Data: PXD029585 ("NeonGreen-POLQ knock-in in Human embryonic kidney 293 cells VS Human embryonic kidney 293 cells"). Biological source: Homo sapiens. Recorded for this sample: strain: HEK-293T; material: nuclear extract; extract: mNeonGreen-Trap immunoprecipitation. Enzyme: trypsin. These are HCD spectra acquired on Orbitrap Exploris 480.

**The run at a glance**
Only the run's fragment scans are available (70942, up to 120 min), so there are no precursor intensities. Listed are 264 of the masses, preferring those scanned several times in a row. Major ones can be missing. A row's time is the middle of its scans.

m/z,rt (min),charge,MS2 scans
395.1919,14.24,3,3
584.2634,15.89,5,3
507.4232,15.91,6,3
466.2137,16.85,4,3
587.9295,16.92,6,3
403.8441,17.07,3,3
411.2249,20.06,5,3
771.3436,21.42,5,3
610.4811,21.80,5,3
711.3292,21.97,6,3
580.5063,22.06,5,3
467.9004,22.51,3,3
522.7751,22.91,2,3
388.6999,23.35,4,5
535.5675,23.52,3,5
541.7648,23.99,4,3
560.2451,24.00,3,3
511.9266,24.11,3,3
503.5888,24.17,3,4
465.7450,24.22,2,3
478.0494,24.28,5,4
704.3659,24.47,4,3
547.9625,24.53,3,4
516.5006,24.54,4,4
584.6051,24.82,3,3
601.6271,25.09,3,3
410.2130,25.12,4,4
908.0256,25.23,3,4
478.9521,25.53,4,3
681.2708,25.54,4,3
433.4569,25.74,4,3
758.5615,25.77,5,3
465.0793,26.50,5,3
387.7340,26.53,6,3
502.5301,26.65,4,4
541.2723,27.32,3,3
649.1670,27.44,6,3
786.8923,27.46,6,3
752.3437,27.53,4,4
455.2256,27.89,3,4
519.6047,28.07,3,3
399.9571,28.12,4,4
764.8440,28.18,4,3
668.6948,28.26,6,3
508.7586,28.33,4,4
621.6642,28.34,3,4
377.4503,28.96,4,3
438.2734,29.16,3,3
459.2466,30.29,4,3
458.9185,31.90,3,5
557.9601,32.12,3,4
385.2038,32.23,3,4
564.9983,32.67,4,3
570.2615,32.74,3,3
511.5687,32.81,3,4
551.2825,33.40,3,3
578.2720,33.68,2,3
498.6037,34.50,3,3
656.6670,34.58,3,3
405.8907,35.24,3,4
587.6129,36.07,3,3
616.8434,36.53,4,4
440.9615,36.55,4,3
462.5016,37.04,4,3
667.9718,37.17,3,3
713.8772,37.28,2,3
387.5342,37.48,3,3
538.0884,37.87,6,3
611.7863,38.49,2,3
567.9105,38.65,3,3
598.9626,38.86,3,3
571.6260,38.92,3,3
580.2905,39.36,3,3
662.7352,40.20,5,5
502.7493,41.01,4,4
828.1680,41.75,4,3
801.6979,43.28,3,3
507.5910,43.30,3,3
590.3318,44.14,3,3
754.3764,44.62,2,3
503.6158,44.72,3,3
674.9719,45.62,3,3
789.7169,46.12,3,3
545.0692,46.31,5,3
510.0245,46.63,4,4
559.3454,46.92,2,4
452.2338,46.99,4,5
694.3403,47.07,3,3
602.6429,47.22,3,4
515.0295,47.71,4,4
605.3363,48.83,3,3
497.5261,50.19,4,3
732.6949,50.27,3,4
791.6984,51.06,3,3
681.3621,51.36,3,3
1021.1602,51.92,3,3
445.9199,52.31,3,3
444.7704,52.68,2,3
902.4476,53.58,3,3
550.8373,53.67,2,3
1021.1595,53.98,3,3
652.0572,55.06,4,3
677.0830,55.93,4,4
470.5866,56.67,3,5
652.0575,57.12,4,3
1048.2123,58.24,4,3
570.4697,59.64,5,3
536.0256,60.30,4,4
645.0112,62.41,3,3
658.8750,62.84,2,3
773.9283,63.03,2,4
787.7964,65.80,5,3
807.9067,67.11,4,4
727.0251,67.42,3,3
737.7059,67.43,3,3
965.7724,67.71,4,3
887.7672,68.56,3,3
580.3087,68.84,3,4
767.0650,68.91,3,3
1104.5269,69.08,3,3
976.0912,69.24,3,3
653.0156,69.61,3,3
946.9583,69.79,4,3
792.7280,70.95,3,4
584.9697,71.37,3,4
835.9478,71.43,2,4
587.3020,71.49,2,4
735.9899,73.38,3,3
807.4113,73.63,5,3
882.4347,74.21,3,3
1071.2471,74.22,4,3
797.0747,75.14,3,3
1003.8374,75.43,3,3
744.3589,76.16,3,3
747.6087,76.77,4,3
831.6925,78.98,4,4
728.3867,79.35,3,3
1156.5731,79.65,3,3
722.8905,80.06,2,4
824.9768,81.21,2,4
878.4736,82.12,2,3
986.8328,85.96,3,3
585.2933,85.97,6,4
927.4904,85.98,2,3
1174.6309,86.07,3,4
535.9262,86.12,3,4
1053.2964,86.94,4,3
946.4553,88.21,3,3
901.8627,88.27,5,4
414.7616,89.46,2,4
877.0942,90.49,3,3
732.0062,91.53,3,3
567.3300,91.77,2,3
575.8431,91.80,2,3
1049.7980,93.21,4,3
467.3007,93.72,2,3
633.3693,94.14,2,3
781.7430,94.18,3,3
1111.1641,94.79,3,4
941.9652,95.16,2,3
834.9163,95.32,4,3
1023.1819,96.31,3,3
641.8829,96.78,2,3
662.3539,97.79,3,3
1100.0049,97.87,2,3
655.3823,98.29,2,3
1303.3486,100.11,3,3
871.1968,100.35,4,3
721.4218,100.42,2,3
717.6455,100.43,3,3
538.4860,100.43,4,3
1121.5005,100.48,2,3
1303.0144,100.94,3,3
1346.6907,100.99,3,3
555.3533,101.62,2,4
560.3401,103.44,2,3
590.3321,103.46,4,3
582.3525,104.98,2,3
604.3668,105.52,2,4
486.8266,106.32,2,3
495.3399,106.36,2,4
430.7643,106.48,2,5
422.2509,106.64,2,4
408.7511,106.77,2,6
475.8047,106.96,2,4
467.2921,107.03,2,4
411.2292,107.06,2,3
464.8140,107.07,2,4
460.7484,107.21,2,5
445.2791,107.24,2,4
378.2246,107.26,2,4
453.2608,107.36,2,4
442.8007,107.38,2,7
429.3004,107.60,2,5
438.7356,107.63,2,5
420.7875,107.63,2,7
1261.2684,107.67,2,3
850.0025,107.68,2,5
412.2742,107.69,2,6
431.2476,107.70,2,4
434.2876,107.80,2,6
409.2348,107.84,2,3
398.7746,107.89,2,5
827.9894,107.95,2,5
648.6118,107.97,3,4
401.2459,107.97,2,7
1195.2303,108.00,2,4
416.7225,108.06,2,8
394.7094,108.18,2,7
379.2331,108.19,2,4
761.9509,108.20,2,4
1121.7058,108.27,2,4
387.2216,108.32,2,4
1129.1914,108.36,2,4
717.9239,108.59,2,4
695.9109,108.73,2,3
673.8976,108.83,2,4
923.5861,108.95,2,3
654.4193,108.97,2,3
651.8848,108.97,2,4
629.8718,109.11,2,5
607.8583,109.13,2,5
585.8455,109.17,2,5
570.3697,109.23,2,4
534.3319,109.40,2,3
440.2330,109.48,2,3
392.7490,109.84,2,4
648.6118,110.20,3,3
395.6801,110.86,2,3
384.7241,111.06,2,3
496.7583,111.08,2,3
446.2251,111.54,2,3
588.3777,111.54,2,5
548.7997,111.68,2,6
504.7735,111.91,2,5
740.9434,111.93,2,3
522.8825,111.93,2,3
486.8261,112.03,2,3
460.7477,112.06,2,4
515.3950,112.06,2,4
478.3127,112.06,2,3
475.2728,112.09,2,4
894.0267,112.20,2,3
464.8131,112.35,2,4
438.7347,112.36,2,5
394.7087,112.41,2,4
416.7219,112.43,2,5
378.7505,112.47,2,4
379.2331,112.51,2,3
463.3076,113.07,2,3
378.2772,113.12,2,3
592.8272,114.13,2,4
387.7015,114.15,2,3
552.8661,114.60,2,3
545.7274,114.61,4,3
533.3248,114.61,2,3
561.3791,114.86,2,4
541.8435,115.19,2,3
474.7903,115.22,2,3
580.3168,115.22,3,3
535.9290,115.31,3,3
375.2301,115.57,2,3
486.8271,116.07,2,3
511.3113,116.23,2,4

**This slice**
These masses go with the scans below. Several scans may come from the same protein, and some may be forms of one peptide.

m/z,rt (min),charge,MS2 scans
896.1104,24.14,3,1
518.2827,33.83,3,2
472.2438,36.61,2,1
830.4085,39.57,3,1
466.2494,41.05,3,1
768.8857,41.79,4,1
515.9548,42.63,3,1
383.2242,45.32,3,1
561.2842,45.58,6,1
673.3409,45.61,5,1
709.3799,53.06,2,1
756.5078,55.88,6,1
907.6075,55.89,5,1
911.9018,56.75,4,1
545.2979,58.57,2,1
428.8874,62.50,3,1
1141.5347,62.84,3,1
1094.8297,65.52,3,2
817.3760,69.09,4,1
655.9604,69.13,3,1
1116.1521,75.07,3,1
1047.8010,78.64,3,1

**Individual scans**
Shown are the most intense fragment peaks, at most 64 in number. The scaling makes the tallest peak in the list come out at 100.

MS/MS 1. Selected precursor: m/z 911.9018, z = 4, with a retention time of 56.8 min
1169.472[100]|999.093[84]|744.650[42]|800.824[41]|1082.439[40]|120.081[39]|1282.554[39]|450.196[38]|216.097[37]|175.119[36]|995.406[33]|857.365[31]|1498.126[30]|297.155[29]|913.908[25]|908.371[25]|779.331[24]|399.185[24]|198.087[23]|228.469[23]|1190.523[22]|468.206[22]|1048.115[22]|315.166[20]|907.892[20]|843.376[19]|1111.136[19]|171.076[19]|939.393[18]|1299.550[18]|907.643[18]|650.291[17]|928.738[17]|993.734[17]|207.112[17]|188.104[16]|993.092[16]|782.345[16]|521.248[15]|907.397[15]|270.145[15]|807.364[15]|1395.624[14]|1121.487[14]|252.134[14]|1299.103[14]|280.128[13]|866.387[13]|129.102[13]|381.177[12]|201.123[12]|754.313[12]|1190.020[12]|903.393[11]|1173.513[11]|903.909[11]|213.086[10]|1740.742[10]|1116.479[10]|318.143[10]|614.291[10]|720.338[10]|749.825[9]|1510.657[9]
Annotation: 175.119 -> y1 +R, 521.248 -> y4 +CKD, 650.291 -> y5 +E, 779.331 -> y6 +E, 908.371 -> y7 +E, 995.406 -> y8 +S, 1082.439 -> y9 +S, 1169.472 -> y10 +S, 1282.554 -> y11 +L, 1395.624 -> y12 +L, 1510.657 -> y13 +D, 1740.742 -> y15 +DD, 939.393 -> y16(2+) +H, 1121.487 -> y19(2+) +HQV, 1190.020 -> y20(2+) +H, 866.387 -> y22(3+) +AF, 1048.115 -> y27(3+), 216.097 -> b2 +QS, 315.166 -> b3 +V, 999.093 -> b27(3+), 198.087 -> b2-H2O, 297.155 -> b3-H2O, 399.185 -> b4-NH3, 1116.479 -> b20-H2O(2+), 1173.513 -> b21-NH3(2+), 188.104 -> a2, 907.397 -> prec-H2O(4+), 907.643 -> prec-NH3(4+), 201.123 -> int VT, 213.086 -> int PD, 120.081 -> immonium F, 907.892 -> prec-NH3(4+) M+1, 1190.523 -> y20(2+) M+1
Putative peptide: QSVTSFPDADAFHHQVHDDDLLSSSEEECKDR
Reliability: firm

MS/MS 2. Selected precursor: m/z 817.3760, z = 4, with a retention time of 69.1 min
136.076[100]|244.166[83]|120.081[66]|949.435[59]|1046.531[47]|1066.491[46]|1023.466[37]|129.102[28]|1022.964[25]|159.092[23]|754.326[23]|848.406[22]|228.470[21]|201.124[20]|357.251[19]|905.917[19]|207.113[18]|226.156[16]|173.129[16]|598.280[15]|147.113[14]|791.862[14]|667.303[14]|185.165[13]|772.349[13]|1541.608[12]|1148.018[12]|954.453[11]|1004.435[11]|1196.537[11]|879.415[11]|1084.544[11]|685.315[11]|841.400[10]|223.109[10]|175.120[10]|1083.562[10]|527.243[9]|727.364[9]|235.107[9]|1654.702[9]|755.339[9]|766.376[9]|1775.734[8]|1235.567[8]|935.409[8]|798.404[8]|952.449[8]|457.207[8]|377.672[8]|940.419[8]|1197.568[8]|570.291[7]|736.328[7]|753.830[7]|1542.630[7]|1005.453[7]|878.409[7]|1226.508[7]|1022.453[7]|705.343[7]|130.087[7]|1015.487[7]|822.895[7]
Annotation: 147.113 -> y1 +K, 244.166 -> y2 +P, 357.251 -> y3 +L, 766.376 -> y6 +MYD, 952.449 -> y8 +AD, 791.862 -> y14(2+), 848.406 -> y15(2+) +L, 905.917 -> y16(2+) +D, 949.435 -> y17(2+) +S, 1022.964 -> y18(2+) +F, 1066.491 -> y19(2+) +S, 1148.018 -> y20(2+) +Y, 201.124 -> b2 +LS, 727.364 -> b8, 798.404 -> b9 +A, 129.102 -> y1-H2O, 130.087 -> y1-NH3, 226.156 -> y2-H2O, 954.453 -> b11-H2O, 173.129 -> a2, 207.113 -> int SF-CO, 235.107 -> int SF, 120.081 -> immonium F, 136.076 -> immonium Y, 1023.466 -> y18(2+) M+1
Putative peptide: LSPPSSSAASSYSFSDLNSTRGDADMYDLPK
Reliability: firm

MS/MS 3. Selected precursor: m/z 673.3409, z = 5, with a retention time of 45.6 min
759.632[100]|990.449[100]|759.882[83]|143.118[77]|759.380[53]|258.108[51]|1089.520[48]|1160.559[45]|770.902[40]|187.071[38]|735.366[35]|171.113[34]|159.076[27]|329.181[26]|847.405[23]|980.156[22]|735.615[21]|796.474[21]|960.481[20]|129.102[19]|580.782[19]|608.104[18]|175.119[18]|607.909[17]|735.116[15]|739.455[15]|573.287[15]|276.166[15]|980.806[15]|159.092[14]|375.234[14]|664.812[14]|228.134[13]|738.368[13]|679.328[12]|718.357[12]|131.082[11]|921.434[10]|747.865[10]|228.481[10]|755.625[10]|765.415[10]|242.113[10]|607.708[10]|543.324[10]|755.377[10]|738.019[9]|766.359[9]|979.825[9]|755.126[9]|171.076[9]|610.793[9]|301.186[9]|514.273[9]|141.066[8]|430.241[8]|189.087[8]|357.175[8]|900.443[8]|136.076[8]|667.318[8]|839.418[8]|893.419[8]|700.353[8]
Annotation: 175.119 -> y1 +R, 430.241 -> y4 +APS, 543.324 -> y5 +L, 739.455 -> y7 +PV, 796.474 -> y8 +G, 770.902 -> y15(2+), 514.273 -> y15(3+), 839.418 -> y16(2+) +H, 700.353 -> y20(3+), 979.825 -> y28(3+), 171.113 -> b2 +GL, 228.134 -> b3 +G, 329.181 -> b4 +T, 718.357 -> b15(2+), 960.481 -> b19(2+), 766.359 -> b16-NH3(2+), 143.118 -> a2, 301.186 -> a4, 980.156 -> y28(3+) M+1
Putative peptide: GLGTPPAAMMSHLNGLHHPGHTQSHGPVLAPSR
Reliability: good

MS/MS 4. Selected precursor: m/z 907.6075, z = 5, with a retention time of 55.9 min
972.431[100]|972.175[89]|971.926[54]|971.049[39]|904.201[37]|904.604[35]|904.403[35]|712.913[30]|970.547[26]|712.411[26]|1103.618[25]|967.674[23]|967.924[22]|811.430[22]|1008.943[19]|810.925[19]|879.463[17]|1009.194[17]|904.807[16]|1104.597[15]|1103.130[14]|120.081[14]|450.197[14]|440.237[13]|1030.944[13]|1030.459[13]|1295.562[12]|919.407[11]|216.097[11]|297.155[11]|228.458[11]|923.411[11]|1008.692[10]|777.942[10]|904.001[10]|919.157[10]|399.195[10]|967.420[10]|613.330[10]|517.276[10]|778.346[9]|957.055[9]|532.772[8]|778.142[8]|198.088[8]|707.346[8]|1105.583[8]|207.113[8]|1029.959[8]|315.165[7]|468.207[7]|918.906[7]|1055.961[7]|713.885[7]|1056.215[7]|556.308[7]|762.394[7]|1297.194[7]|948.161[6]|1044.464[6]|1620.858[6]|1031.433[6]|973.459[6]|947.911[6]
Annotation: 532.772 -> y8(2+), 1044.464 -> y26(3+), 1295.562 -> y33(3+), 216.097 -> b2 +QS, 315.165 -> b3 +V, 198.088 -> b2-H2O, 297.155 -> b3-H2O, 1031.433 -> b10-NH3, 904.001 -> prec-H2O(5+), 904.201 -> prec-NH3(5+), 120.081 -> immonium F, 904.403 -> prec-NH3(5+) M+1, 904.604 -> prec-NH3(5+) M+2, 904.807 -> prec-NH3(5+) M+3
Putative peptide: QSVTSFPDADAFHHQVHDDDLLSSSEEECKDRERPMYGR
Reliability: tentative

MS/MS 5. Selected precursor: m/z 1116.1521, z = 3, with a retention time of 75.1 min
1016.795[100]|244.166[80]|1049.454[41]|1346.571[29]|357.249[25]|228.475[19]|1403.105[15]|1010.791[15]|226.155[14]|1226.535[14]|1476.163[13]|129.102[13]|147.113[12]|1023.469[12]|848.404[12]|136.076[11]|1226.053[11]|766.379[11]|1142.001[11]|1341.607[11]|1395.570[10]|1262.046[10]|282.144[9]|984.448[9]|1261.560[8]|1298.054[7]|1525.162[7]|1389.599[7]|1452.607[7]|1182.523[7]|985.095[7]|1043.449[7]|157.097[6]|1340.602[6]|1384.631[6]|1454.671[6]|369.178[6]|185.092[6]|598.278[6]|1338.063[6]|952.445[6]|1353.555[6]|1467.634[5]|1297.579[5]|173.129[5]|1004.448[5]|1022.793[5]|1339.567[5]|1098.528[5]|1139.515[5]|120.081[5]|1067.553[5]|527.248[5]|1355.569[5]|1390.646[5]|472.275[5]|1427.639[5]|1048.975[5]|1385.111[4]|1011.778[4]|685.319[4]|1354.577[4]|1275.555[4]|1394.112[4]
Annotation: 147.113 -> y1 +K, 244.166 -> y2 +P, 357.249 -> y3 +L, 472.275 -> y4 +D, 766.379 -> y6 +MY, 952.445 -> y8 +AD, 848.404 -> y15(2+), 129.102 -> y1-H2O, 226.155 -> y2-H2O, 1049.454 -> y9-H2O, 1182.523 -> y21-H3PO4(2+), 1226.053 -> y22-H3PO4(2+), 1261.560 -> y23-H3PO4(2+), 1340.602 -> y25-H3PO4(2+), 1427.639 -> y27-H3PO4(2+), 1476.163 -> y28-H3PO4(2+), 173.129 -> a2, 282.144 -> int SPP, 369.178 -> int SPPS, 527.248 -> int PPSSSA, 120.081 -> immonium F, 136.076 -> immonium Y
Putative peptide: LSPPSSSAASSYSFS[Phospho]DLNSTRGDADMYDLPK
Reliability: speculative
Close rivals: LSPPSSSAASS[Phospho]YSFSDLNSTRGDADMYDLPK (speculative); LSPPSSSAASSYS[Phospho]FSDLNSTRGDADMYDLPK (speculative)
The doubt is over which residue is modified.

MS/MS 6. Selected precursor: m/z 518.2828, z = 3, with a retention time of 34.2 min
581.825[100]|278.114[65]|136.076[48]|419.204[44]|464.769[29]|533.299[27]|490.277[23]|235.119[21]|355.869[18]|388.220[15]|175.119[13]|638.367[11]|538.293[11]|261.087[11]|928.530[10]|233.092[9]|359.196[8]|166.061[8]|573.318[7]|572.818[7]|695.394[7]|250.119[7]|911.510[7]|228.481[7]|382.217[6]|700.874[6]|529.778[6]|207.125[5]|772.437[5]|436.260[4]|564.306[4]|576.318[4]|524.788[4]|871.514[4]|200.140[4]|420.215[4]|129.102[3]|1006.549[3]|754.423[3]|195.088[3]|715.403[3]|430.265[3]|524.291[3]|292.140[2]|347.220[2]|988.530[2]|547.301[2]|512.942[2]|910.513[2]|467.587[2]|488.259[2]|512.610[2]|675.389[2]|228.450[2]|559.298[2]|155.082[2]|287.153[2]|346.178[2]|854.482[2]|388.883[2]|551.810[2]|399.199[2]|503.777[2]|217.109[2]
Annotation: 175.119 -> y1 +R, 576.318 -> y5, 675.389 -> y6 +V, 871.514 -> y8 +PV, 436.260 -> y8(2+), 928.530 -> y9 +G, 464.769 -> y9(2+), 533.299 -> y10(2+) +H, 581.825 -> y11(2+) +P, 388.220 -> y11(3+), 638.367 -> y12(2+) +I, 695.394 -> y13(2+) +N, 278.114 -> b2 +YN, 559.298 -> y5-NH3, 854.482 -> y8-NH3, 910.513 -> y9-H2O, 911.510 -> y9-NH3, 524.291 -> y10-H2O(2+), 524.788 -> y10-NH3(2+), 572.818 -> y11-H2O(2+), 573.318 -> y11-NH3(2+), 261.087 -> b2-NH3, 250.119 -> a2, 512.610 -> prec-NH3(3+), 155.082 -> int GP, 195.088 -> int HG, 207.125 -> int PH-CO, 235.119 -> int PH, 292.140 -> int PHG, 488.259 -> int PHGPV, 136.076 -> immonium Y, 512.942 -> prec-NH3(3+) M+1
Putative peptide: YNIPHGPVVGSTRR
Reliability: firm

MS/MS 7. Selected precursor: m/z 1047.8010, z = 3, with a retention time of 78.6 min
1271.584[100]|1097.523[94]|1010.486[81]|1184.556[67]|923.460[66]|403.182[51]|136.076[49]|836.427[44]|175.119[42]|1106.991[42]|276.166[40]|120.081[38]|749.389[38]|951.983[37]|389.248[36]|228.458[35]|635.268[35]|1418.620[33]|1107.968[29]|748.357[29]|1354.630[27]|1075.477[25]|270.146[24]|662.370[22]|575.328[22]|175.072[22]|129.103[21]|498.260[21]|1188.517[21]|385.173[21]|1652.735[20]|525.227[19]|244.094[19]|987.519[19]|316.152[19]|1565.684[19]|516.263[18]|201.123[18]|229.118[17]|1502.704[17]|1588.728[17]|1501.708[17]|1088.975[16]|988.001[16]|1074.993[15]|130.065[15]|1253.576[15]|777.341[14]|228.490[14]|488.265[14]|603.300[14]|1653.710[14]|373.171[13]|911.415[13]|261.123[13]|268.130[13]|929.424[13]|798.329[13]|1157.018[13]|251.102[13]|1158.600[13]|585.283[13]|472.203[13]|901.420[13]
Annotation: 175.119 -> y1 +R, 276.166 -> y2 +T, 389.248 -> y3 +L, 575.328 -> y4 +W, 662.370 -> y5 +S, 749.389 -> y6 +S, 836.427 -> y7 +S, 923.460 -> y8 +S, 1010.486 -> y9 +S, 1097.523 -> y10 +S, 1184.556 -> y11 +S, 1271.584 -> y12 +S, 1418.620 -> y13 +M[Oxidation], 1565.684 -> y14 +F, 1652.735 -> y15 +S, 1106.991 -> y21(2+), 1188.517 -> y22(2+) +Y, 175.072 -> b2 +SS, 403.182 -> b4 +LD, 516.263 -> b5 +L, 603.300 -> b6 +S, 929.424 -> b8 +YY, 1253.576 -> y12-H2O, 1354.630 -> y13-CH4SO, 1588.728 -> y15-CH4SO, 1074.993 -> y21-CH4SO(2+), 270.146 -> b3-H2O, 385.173 -> b4-H2O, 498.260 -> b5-H2O, 585.283 -> b6-H2O, 748.357 -> b7-H2O, 911.415 -> b8-H2O, 201.123 -> int SL, 229.118 -> int LD, 251.102 -> int SY, 261.123 -> int YP, 316.152 -> int SLD, 373.171 -> int PTSS, 120.081 -> immonium F, 136.076 -> immonium Y
Putative peptide: SSLDLSYYPTSSSTSFM[Oxidation]SSSSSSSSWLTR
Reliability: firm

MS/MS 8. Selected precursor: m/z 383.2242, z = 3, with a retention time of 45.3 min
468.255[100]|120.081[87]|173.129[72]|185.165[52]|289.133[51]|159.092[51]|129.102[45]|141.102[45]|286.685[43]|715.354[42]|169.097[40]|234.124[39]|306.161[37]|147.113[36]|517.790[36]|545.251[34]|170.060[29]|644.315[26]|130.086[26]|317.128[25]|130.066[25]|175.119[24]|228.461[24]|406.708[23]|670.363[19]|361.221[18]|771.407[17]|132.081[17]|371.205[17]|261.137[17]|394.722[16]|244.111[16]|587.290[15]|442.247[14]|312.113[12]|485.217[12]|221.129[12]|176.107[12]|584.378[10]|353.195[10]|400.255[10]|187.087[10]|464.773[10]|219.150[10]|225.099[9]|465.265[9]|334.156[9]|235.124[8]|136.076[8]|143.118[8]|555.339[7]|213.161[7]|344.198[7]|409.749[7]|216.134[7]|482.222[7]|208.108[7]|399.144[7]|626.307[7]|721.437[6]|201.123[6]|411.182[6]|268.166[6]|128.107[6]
Annotation: 175.119 -> y1 +R, 286.685 -> y4(2+) +LQR, 344.198 -> y5(2+) +D, 394.722 -> y6(2+) +T, 468.255 -> y7(2+) +F, 517.790 -> y8(2+) +V, 213.161 -> b2 +LV, 442.247 -> y3-NH3, 555.339 -> y4-NH3, 670.363 -> y5-NH3, 771.407 -> y6-NH3, 185.165 -> a2, 120.081 -> immonium F
Putative peptide: LVFTDLQRR
Reliability: firm

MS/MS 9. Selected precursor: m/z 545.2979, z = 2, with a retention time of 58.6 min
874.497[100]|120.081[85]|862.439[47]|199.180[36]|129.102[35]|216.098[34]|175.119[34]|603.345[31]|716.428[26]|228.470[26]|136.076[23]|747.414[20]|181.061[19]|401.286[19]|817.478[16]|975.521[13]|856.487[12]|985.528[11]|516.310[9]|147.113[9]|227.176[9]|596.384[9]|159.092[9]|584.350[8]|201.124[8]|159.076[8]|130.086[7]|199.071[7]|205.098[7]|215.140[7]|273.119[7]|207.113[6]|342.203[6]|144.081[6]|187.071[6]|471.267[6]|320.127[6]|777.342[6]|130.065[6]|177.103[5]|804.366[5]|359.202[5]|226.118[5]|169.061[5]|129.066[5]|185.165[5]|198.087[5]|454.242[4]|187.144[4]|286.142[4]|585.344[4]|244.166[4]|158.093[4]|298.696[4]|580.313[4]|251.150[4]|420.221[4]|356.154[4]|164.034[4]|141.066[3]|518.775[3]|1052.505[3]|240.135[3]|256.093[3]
Annotation: 175.119 -> y1 +R, 401.286 -> y3 +LL, 516.310 -> y4 +D, 603.345 -> y5 +S, 716.428 -> y6 +L, 817.478 -> y7 +T, 874.497 -> y8 +G, 216.098 -> b2 +SQ, 273.119 -> b3 +G, 158.093 -> y1-NH3, 856.487 -> y8-H2O, 985.528 -> y9-NH3, 198.087 -> b2-H2O, 199.071 -> b2-NH3, 256.093 -> b3-NH3, 356.154 -> b4-H2O, 342.203 -> int DLL
Putative peptide: SQGTLSDLLR
Reliability: firm

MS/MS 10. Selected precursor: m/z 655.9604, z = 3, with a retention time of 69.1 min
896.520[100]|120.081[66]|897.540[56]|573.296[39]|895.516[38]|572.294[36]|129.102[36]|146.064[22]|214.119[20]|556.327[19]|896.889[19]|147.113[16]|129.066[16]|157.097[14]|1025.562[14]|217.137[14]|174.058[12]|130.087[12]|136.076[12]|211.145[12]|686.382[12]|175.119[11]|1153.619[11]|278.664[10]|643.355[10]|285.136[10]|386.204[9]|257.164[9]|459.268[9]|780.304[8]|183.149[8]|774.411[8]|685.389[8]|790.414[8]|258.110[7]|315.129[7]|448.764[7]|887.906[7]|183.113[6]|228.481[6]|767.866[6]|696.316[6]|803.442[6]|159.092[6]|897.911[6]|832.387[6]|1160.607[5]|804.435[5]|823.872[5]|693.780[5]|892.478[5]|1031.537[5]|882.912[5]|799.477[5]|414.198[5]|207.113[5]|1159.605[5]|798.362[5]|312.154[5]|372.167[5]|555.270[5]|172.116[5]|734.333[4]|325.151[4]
Annotation: no assignments
Putative peptide: not identified

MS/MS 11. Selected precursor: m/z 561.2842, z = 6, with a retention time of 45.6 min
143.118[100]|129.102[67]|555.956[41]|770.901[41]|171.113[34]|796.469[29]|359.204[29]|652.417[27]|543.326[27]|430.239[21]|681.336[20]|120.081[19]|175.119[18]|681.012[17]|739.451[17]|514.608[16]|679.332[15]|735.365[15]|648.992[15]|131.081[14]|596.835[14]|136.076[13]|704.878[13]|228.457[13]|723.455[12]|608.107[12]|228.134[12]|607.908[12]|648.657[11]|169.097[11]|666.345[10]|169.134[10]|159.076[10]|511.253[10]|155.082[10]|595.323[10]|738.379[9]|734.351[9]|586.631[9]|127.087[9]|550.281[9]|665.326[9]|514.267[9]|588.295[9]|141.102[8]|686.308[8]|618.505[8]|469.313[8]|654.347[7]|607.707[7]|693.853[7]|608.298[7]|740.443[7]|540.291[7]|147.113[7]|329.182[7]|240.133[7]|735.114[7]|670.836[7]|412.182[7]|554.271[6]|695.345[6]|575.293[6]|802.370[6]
The same neutral mass as scan 3, in a different charge state and at about the same time. Recurring here: scan 3's b4, y1, y4, y5, y7, y8, y15(2+) and y15(3+).
Annotation: 175.119 -> y1 +R, 359.204 -> y3 +PS, 430.239 -> y4 +A, 543.326 -> y5 +L, 739.451 -> y7 +PV, 796.469 -> y8 +G, 770.901 -> y15(2+), 514.267 -> y15(3+), 171.113 -> b2 +GL, 228.134 -> b3 +G, 329.182 -> b4 +T, 608.298 -> b18(3+), 143.118 -> a2, 240.133 -> int PAA
Putative peptide: GLGTPPAAMMSHLNGLHHPGHTQSHGPVLAPSR
Reliability: good

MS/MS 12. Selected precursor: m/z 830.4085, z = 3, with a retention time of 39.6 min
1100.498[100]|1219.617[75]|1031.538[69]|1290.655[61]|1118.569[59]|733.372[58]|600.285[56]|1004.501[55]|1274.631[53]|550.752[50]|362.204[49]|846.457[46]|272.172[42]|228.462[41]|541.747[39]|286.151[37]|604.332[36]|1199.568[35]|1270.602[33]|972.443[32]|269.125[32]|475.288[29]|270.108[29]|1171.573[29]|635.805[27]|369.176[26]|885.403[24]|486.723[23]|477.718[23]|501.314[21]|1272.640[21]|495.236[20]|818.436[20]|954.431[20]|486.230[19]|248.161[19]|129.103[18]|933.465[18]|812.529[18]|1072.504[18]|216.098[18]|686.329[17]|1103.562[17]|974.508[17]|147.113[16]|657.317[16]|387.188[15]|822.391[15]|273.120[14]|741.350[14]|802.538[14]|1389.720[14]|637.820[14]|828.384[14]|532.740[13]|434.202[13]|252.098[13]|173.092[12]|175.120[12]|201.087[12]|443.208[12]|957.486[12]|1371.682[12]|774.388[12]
Annotation: 147.113 -> y1 +K, 248.161 -> y2 +T, 362.204 -> y3 +N, 475.288 -> y4 +I, 604.332 -> y5 +E, 733.372 -> y6 +E, 846.457 -> y7 +L, 974.508 -> y8 +Q, 1031.538 -> y9 +G, 1118.569 -> y10 +S, 1219.617 -> y11 +T, 1290.655 -> y12 +A, 1389.720 -> y13 +V, 286.151 -> b2 +ER, 741.350 -> b7, 828.384 -> b8 +S, 885.403 -> b9 +G, 443.208 -> b9(2+), 972.443 -> b10 +S, 486.723 -> b10(2+), 1100.498 -> b11 +Q, 550.752 -> b11(2+), 1199.568 -> b12 +V, 600.285 -> b12(2+), 1270.602 -> b13 +A, 635.805 -> b13(2+), 686.329 -> b14(2+) +T, 822.391 -> b17(2+) +SGQ, 129.103 -> y1-H2O, 173.092 -> y3-NH3(2+), 957.486 -> y8-NH3, 1272.640 -> y12-H2O, 1171.573 -> y23-H2O(2+), 269.125 -> b2-NH3, 434.202 -> b9-H2O(2+), 954.431 -> b10-H2O, 477.718 -> b10-H2O(2+), 541.747 -> b11-H2O(2+), 1072.504 -> a11, 216.098 -> int SQ, 273.120 -> int GSQ, 369.176 -> int PPSS
Putative peptide: ERPPSSSSGSQVATSGQLEEINTK
Reliability: firm

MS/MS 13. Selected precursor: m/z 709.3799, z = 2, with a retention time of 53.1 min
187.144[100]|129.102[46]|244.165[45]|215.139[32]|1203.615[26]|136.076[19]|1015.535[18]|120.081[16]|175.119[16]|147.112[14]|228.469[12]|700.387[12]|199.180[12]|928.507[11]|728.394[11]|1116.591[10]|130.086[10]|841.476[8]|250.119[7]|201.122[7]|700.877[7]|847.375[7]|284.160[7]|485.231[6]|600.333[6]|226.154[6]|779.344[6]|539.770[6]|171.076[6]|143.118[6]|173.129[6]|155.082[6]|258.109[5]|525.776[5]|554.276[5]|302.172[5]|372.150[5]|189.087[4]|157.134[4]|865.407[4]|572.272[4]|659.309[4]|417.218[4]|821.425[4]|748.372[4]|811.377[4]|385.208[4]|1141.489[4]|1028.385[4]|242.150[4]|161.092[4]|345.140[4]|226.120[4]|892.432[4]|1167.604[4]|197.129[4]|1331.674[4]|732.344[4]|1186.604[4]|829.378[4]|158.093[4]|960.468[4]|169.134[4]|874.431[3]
Annotation: 147.112 -> y1 +K, 244.165 -> y2 +P, 600.333 -> y5 +NEI, 728.394 -> y6 +Q, 841.476 -> y7 +I, 928.507 -> y8 +S, 1015.535 -> y9 +S, 1116.591 -> y10 +T, 1203.615 -> y11 +S, 215.139 -> b2 +TL, 302.172 -> b3 +S, 129.102 -> y1-H2O, 130.086 -> y1-NH3, 226.154 -> y2-H2O, 1186.604 -> y11-NH3, 197.129 -> b2-H2O, 284.160 -> b3-H2O, 385.208 -> b4-H2O, 187.144 -> a2, 161.092 -> int ST-CO, 171.076 -> int ST-H2O, 173.129 -> int LS-CO, 189.087 -> int ST, 201.122 -> int LS, 242.150 -> int IQ, 372.150 -> int QNE, 485.231 -> int IQNE
Putative peptide: TLSTSSIQNEIPK
Reliability: firm

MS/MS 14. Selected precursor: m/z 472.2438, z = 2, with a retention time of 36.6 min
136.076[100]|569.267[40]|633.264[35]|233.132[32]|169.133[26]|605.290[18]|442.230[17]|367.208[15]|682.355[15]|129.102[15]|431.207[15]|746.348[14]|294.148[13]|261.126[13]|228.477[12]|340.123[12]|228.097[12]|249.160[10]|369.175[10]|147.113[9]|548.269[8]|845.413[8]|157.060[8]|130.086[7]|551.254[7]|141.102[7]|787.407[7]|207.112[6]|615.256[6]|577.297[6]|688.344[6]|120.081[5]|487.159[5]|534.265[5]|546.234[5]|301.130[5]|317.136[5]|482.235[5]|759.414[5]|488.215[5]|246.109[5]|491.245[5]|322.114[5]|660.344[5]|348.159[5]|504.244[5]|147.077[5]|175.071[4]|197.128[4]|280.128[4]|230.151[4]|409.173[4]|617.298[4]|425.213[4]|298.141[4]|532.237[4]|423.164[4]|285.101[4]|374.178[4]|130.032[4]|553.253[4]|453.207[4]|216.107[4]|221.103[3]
Annotation: no assignments
Putative peptide: unassigned
Several fragments fit a peptide of similar m/z: M[Oxidation]LSSAYISDHM[Oxidation]K, charge 3, m/z 472.22; its peaks: 147.113 -> y1, 261.126 -> b2, 294.148 -> y2, 348.159 -> b3, 431.207 -> y3, 546.234 -> y4, 633.264 -> y5, 746.348 -> y6

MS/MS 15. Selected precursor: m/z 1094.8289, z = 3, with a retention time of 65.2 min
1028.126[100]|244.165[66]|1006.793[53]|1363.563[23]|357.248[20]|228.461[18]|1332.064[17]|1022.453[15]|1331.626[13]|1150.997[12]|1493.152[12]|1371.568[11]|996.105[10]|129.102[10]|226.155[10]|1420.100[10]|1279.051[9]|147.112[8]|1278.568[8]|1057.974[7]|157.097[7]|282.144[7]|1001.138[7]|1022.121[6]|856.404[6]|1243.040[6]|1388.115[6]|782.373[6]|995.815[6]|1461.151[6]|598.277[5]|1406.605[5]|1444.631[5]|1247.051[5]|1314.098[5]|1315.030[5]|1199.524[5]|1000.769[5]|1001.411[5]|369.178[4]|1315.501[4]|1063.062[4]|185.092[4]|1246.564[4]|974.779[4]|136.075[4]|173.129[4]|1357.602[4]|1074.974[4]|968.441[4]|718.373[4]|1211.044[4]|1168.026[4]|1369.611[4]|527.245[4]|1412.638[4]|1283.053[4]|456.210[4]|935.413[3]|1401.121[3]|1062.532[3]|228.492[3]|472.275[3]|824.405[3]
Against scan 2, this peptide measures about 15.99 Da heavier. The peaks in common include that scan's y1, y2 and y3. Shifted by that mass, divided by the ion's charge: scan 2's y6 to 782.373, y8 to 968.441, y15(2+) to 856.404.
Annotation: 147.112 -> y1 +K, 244.165 -> y2 +P, 357.248 -> y3 +L, 472.275 -> y4 +D, 782.373 -> y6 +M[Oxidation]Y, 968.441 -> y8 +AD, 856.404 -> y15(2+), 1199.524 -> y21(2+), 1243.040 -> y22(2+) +S, 1278.568 -> y23(2+) +A, 1314.098 -> y24(2+) +A, 1357.602 -> y25(2+) +S, 1401.121 -> y26(2+) +S, 1444.631 -> y27(2+) +S, 1493.152 -> y28(2+) +P, 1028.126 -> y29(3+) +P, 1369.611 -> b14, 129.102 -> y1-H2O, 226.155 -> y2-H2O, 718.373 -> y6-CH4SO, 824.405 -> y15-CH4SO(2+), 1022.453 -> y18-NH3(2+), 1211.044 -> y22-CH4SO(2+), 1246.564 -> y23-CH4SO(2+), 1461.151 -> y28-CH4SO(2+), 173.129 -> a2, 282.144 -> int SPP, 369.178 -> int SPPS, 456.210 -> int PPSSS, 527.245 -> int PPSSSA, 136.075 -> immonium Y
Putative peptide: LSPPSSSAASSYSFSDLNSTRGDADM[Oxidation]YDLPK
Reliability: firm

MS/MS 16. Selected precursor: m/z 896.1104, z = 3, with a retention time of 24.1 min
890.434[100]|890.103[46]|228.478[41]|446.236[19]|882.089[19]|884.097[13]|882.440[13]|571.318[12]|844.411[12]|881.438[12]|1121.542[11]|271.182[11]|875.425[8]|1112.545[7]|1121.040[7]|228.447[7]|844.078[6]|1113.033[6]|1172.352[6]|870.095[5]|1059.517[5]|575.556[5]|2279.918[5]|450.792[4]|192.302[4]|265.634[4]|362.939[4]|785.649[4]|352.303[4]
Annotation: no assignments
Putative peptide: not identified

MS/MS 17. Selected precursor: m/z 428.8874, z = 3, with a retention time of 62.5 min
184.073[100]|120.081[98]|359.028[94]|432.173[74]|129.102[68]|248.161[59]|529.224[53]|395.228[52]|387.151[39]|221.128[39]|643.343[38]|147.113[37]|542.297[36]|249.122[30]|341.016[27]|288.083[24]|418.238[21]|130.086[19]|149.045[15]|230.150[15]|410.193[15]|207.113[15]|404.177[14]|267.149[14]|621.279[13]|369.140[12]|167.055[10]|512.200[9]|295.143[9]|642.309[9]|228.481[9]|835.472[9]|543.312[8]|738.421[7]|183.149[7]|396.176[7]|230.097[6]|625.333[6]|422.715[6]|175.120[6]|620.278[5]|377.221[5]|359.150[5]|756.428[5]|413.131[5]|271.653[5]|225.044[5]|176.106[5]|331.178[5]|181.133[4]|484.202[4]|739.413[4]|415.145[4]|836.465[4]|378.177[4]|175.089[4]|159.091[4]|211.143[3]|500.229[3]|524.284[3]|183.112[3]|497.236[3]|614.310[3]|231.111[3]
Annotation: 147.113 -> y1 +K, 395.228 -> y3 +TF, 542.297 -> y4 +F, 271.653 -> y4(2+), 614.310 -> b6, 129.102 -> y1-H2O, 130.086 -> y1-NH3, 377.221 -> y3-H2O, 524.284 -> y4-H2O, 497.236 -> b5-H2O, 249.122 -> b5-H2O(2+), 230.150 -> a2, 387.151 -> int EGEA, 120.081 -> immonium F
Putative peptide: KEGEAVEFTFK
Reliability: tentative
Close rivals: KEGEAVEFFTK (speculative)
Two adjacent residues could be the other way round.

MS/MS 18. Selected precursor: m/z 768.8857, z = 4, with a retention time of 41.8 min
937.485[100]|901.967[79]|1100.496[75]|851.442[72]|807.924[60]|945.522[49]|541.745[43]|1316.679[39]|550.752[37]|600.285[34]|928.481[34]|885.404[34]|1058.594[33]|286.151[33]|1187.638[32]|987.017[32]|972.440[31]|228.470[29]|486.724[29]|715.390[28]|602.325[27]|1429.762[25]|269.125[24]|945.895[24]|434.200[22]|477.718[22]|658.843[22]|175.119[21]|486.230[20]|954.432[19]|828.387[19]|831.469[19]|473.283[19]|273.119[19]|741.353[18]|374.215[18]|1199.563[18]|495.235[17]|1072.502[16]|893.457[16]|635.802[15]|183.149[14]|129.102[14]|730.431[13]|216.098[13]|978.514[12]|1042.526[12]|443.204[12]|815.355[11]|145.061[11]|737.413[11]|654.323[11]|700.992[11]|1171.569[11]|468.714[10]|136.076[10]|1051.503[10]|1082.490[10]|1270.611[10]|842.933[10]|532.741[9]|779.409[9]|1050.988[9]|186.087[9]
Against scan 12, this peptide measures about 583.31 Da heavier. Recurring here: that scan's b10, b10(2+), b11, b11(2+), b12, b12(2+), b13 and b13(2+). Shifted by that mass: scan 12's y2 to 831.469 (y7 here), y3 to 945.522 (y8 here), y4 to 1058.594 (y9 here), y5 to 1187.638 (y10 here), y6 to 1316.679 (y11 here).
Annotation: 175.119 -> y1 +R, 374.215 -> y3 +AQ, 473.283 -> y4 +V, 602.325 -> y5 +E, 831.469 -> y7 +TK, 945.522 -> y8 +N, 1058.594 -> y9 +I, 1187.638 -> y10 +E, 1316.679 -> y11 +E, 658.843 -> y11(2+), 1429.762 -> y12 +L, 715.390 -> y12(2+), 779.409 -> y13(2+) +Q, 807.924 -> y14(2+) +G, 851.442 -> y15(2+) +S, 901.967 -> y16(2+) +T, 937.485 -> y17(2+) +A, 987.017 -> y18(2+) +V, 286.151 -> b2 +ER, 654.323 -> b6, 741.353 -> b7 +S, 828.387 -> b8 +S, 885.404 -> b9 +G, 443.204 -> b9(2+), 972.440 -> b10 +S, 486.724 -> b10(2+), 1100.496 -> b11 +Q, 550.752 -> b11(2+), 1199.563 -> b12 +V, 600.285 -> b12(2+), 1270.611 -> b13 +A, 635.802 -> b13(2+), 928.481 -> y8-NH3, 842.933 -> y15-NH3(2+), 893.457 -> y16-NH3(2+), 978.514 -> y18-NH3(2+), 1042.526 -> y19-NH3(2+), 269.125 -> b2-NH3, 434.200 -> b9-H2O(2+), 954.432 -> b10-H2O, 477.718 -> b10-H2O(2+), 1082.490 -> b11-H2O, 541.745 -> b11-H2O(2+), 1072.502 -> a11, 1171.569 -> a12, 145.061 -> int SG, 186.087 -> int GQ, 216.098 -> int SQ, 273.119 -> int GSQ
Putative peptide: ERPPSSSSGSQVATSGQLEEINTKEVAQR
Reliability: firm

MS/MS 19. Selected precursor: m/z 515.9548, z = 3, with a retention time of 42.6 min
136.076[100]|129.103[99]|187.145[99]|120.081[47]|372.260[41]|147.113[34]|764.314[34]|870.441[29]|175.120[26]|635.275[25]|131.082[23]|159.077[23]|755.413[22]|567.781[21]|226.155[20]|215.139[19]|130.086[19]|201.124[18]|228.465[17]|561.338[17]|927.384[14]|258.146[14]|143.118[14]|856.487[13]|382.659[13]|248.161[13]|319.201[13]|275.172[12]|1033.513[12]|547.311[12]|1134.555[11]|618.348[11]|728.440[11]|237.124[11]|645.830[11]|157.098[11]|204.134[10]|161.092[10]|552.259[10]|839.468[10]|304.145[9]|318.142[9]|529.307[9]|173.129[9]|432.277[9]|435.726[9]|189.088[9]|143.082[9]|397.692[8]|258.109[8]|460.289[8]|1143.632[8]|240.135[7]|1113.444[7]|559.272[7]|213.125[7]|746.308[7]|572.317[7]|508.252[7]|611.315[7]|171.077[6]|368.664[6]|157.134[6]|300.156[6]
Relative to scan 13, the neutral mass is about 128.10 Da heavier. Recurring here: that scan's b2 and y1. Moved by the same mass: that scan's y2 to 372.260 (y3 here), y5 to 728.440 (y6 here), y6 to 856.487 (y7 here), y9 to 1143.632 (y10 here).
Annotation: 147.113 -> y1 +K, 372.260 -> y3 +PK, 728.440 -> y6 +NEI, 856.487 -> y7 +Q, 1143.632 -> y10 +SSI, 572.317 -> y10(2+), 215.139 -> b2 +TL, 129.103 -> y1-H2O, 130.086 -> y1-NH3, 839.468 -> y7-NH3, 559.272 -> b6-H2O, 187.145 -> a2
Putative peptide: TLSTSSIQNEIPKK
Reliability: good

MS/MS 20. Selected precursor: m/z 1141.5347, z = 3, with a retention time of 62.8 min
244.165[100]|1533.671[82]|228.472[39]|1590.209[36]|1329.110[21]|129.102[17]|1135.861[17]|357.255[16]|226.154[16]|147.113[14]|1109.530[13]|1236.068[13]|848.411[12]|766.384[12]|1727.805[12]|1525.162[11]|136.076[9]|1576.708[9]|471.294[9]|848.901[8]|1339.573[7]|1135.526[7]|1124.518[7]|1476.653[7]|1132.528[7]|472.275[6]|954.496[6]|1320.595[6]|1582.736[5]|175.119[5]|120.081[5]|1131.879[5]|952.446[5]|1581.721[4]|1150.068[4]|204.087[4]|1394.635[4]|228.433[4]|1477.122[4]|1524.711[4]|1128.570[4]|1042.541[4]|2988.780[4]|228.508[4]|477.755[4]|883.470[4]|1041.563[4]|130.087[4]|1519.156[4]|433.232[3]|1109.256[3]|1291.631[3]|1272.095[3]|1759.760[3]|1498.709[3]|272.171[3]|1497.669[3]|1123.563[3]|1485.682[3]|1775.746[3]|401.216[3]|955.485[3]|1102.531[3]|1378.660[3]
Against scan 2, the neutral mass is about 156.11 Da heavier. Shared peaks include that scan's y1, y2, y3, y6, y8 and y15(2+). Moved by the same mass: scan 2's b8 to 883.470 (b9 here), b9 to 954.496 (b10 here).
Annotation: 147.113 -> y1 +K, 244.165 -> y2 +P, 357.255 -> y3 +L, 472.275 -> y4 +D, 766.384 -> y6 +MY, 952.446 -> y8 +AD, 1582.736 -> y14, 848.411 -> y15(2+) +L, 883.470 -> b9, 954.496 -> b10 +A, 477.755 -> b10(2+), 1128.570 -> b12 +SS, 1291.631 -> b13 +Y, 1378.660 -> b14 +S, 1727.805 -> b17 +FSD, 1150.068 -> b22(2+), 1236.068 -> b24(2+) +GD, 1329.110 -> b26(2+) +AD, 1394.635 -> b27(2+) +M, 1533.671 -> b29(2+) +YD, 1590.209 -> b30(2+) +L, 129.102 -> y1-H2O, 130.087 -> y1-NH3, 226.154 -> y2-H2O, 1476.653 -> y28-NH3(2+), 433.232 -> b9-H2O(2+), 1320.595 -> b26-NH3(2+), 1525.162 -> b29-NH3(2+), 1581.721 -> b30-NH3(2+), 1135.526 -> prec-H2O(3+), 1135.861 -> prec-NH3(3+), 120.081 -> immonium F, 136.076 -> immonium Y
Putative peptide: RLSPPSSSAASSYSFSDLNSTRGDADMYDLPK
Reliability: good

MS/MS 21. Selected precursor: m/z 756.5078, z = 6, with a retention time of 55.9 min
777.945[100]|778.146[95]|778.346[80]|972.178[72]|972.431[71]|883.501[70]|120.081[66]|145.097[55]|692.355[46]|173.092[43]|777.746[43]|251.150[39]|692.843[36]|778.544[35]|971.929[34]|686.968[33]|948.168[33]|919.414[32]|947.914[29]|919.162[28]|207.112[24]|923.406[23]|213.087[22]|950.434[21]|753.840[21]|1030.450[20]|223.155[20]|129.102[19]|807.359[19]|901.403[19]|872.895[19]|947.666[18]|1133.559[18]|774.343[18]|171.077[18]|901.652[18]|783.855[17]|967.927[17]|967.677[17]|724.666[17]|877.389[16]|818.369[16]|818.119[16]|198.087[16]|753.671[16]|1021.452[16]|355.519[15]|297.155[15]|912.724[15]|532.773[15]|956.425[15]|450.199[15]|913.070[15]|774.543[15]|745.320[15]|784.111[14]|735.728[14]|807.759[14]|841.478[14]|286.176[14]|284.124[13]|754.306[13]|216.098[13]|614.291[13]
Annotation: 532.773 -> y8(2+), 355.519 -> y8(3+), 686.968 -> y17(3+), 724.666 -> y18(3+) +L, 877.389 -> y22(3+), 216.098 -> b2 +QS, 913.070 -> b25(3+), 198.087 -> b2-H2O, 297.155 -> b3-H2O, 1030.450 -> b10-H2O, 753.671 -> prec-NH3(6+), 120.081 -> immonium F, 753.840 -> prec-NH3(6+) M+1
Putative peptide: QSVTSFPDADAFHHQVHDDDLLSSSEEECKDRERPMYGR
Reliability: tentative

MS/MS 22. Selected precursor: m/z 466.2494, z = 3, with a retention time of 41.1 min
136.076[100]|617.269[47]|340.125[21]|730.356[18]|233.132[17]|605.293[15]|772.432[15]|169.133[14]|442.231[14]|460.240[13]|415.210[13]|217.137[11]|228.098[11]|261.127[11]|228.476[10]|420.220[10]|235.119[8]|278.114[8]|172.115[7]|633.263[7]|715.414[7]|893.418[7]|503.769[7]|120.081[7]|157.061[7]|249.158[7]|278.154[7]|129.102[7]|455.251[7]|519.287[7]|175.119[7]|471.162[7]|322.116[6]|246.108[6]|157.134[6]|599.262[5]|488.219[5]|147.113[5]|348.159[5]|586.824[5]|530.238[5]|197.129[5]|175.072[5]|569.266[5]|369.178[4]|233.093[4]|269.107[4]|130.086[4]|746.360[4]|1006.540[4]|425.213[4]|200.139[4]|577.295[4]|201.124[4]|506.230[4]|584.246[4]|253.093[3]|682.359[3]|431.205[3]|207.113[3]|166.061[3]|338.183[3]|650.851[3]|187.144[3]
Against scan 6, this peptide measures about 156.10 Da lighter. Recurring here: scan 6's b2 and y1. Moved by the same mass, divided by the ion's charge: that scan's y5 to 420.220 (y4 here), y6 to 519.287 (y5 here), y8 to 715.414 (y7 here), y9 to 772.432 (y8 here), y10(2+) to 455.251 (y9(2+) here).
Annotation: 175.119 -> y1 +R, 420.220 -> y4 +GST, 519.287 -> y5 +V, 715.414 -> y7 +PV, 772.432 -> y8 +G, 455.251 -> y9(2+) +H, 1006.540 -> y10 +P, 503.769 -> y10(2+), 278.114 -> b2 +YN, 460.240 -> prec-H2O(3+), 228.098 -> int GST-H2O, 246.108 -> int GST, 136.076 -> immonium Y
Putative peptide: YNIPHGPVVGSTR
Reliability: firm
Probably mixed in: M[Oxidation]LSSAYISDHMK, charge 3, m/z 466.88; its peaks: 147.113 -> y1, 261.127 -> b2, 278.154 -> y2, 348.159 -> b3, 415.210 -> y3, 506.230 -> b5, 530.238 -> y4, 617.269 -> y5, 730.356 -> y6, 893.418 -> y7

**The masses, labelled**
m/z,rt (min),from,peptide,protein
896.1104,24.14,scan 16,unassigned,-
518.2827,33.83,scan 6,YNIPHGPVVGSTRR,EMD
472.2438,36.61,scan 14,unassigned,-
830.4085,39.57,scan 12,ERPPSSSSGSQVATSGQLEEINTK,ONECUT2
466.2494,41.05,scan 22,YNIPHGPVVGSTR,EMD
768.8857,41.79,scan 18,ERPPSSSSGSQVATSGQLEEINTKEVAQR,ONECUT2
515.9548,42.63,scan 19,TLSTSSIQNEIPKK,FAM76A
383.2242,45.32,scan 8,LVFTDLQRR,ONECUT2 (or a close relative)
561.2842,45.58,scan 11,GLGTPPAAMMSHLNGLHHPGHTQSHGPVLAPSR,ONECUT2
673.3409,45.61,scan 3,GLGTPPAAMMSHLNGLHHPGHTQSHGPVLAPSR,ONECUT2
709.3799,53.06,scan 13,TLSTSSIQNEIPK,FAM76A
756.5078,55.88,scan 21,QSVTSFPDADAFHHQVHDDDLLSSSEEECKDRERPMYGR (uncertain),"EMD, if the peptide is right"
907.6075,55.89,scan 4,QSVTSFPDADAFHHQVHDDDLLSSSEEECKDRERPMYGR (uncertain),"EMD, if the peptide is right"
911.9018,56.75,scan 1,QSVTSFPDADAFHHQVHDDDLLSSSEEECKDR,EMD
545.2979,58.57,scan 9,SQGTLSDLLR,ONECUT2 (or a close relative)
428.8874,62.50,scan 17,KEGEAVEFTFK (only a guess),"LIN28A, if the peptide is right"
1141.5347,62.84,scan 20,RLSPPSSSAASSYSFSDLNSTRGDADMYDLPK,EMD
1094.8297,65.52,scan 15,LSPPSSSAASSYSFSDLNSTRGDADM[Oxidation]YDLPK,EMD
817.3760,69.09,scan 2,LSPPSSSAASSYSFSDLNSTRGDADMYDLPK,EMD
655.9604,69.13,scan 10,unassigned,-
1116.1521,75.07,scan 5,LSPPSSSAASSYSFS[Phospho]DLNSTRGDADMYDLPK (only a guess),"EMD, if the peptide is right"
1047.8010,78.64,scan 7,SSLDLSYYPTSSSTSFM[Oxidation]SSSSSSSSWLTR,EMD

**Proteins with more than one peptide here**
- Scans 1, 2, 6, 7, 15, 20 and 22: 6 peptides of Emerin (EMD, P50402). These scans cover residues 19-32, 47-78, 119-150 and 175-203 of its 254 residues. Scans 4, 5 and 21 may belong here too.
- Scans 3, 8, 9, 11, 12 and 18: 5 peptides of One cut domain family member 2 (ONECUT2, O95948). These scans cover residues 280-341, 364-373 and 431-439 of its 504 residues. 2 of the peptides could also come from a close relative.
- Scans 13 and 19: 2 peptides of Protein FAM76A (FAM76A, Q8TAV0). These scans cover residues 174-187 of its 307 residues.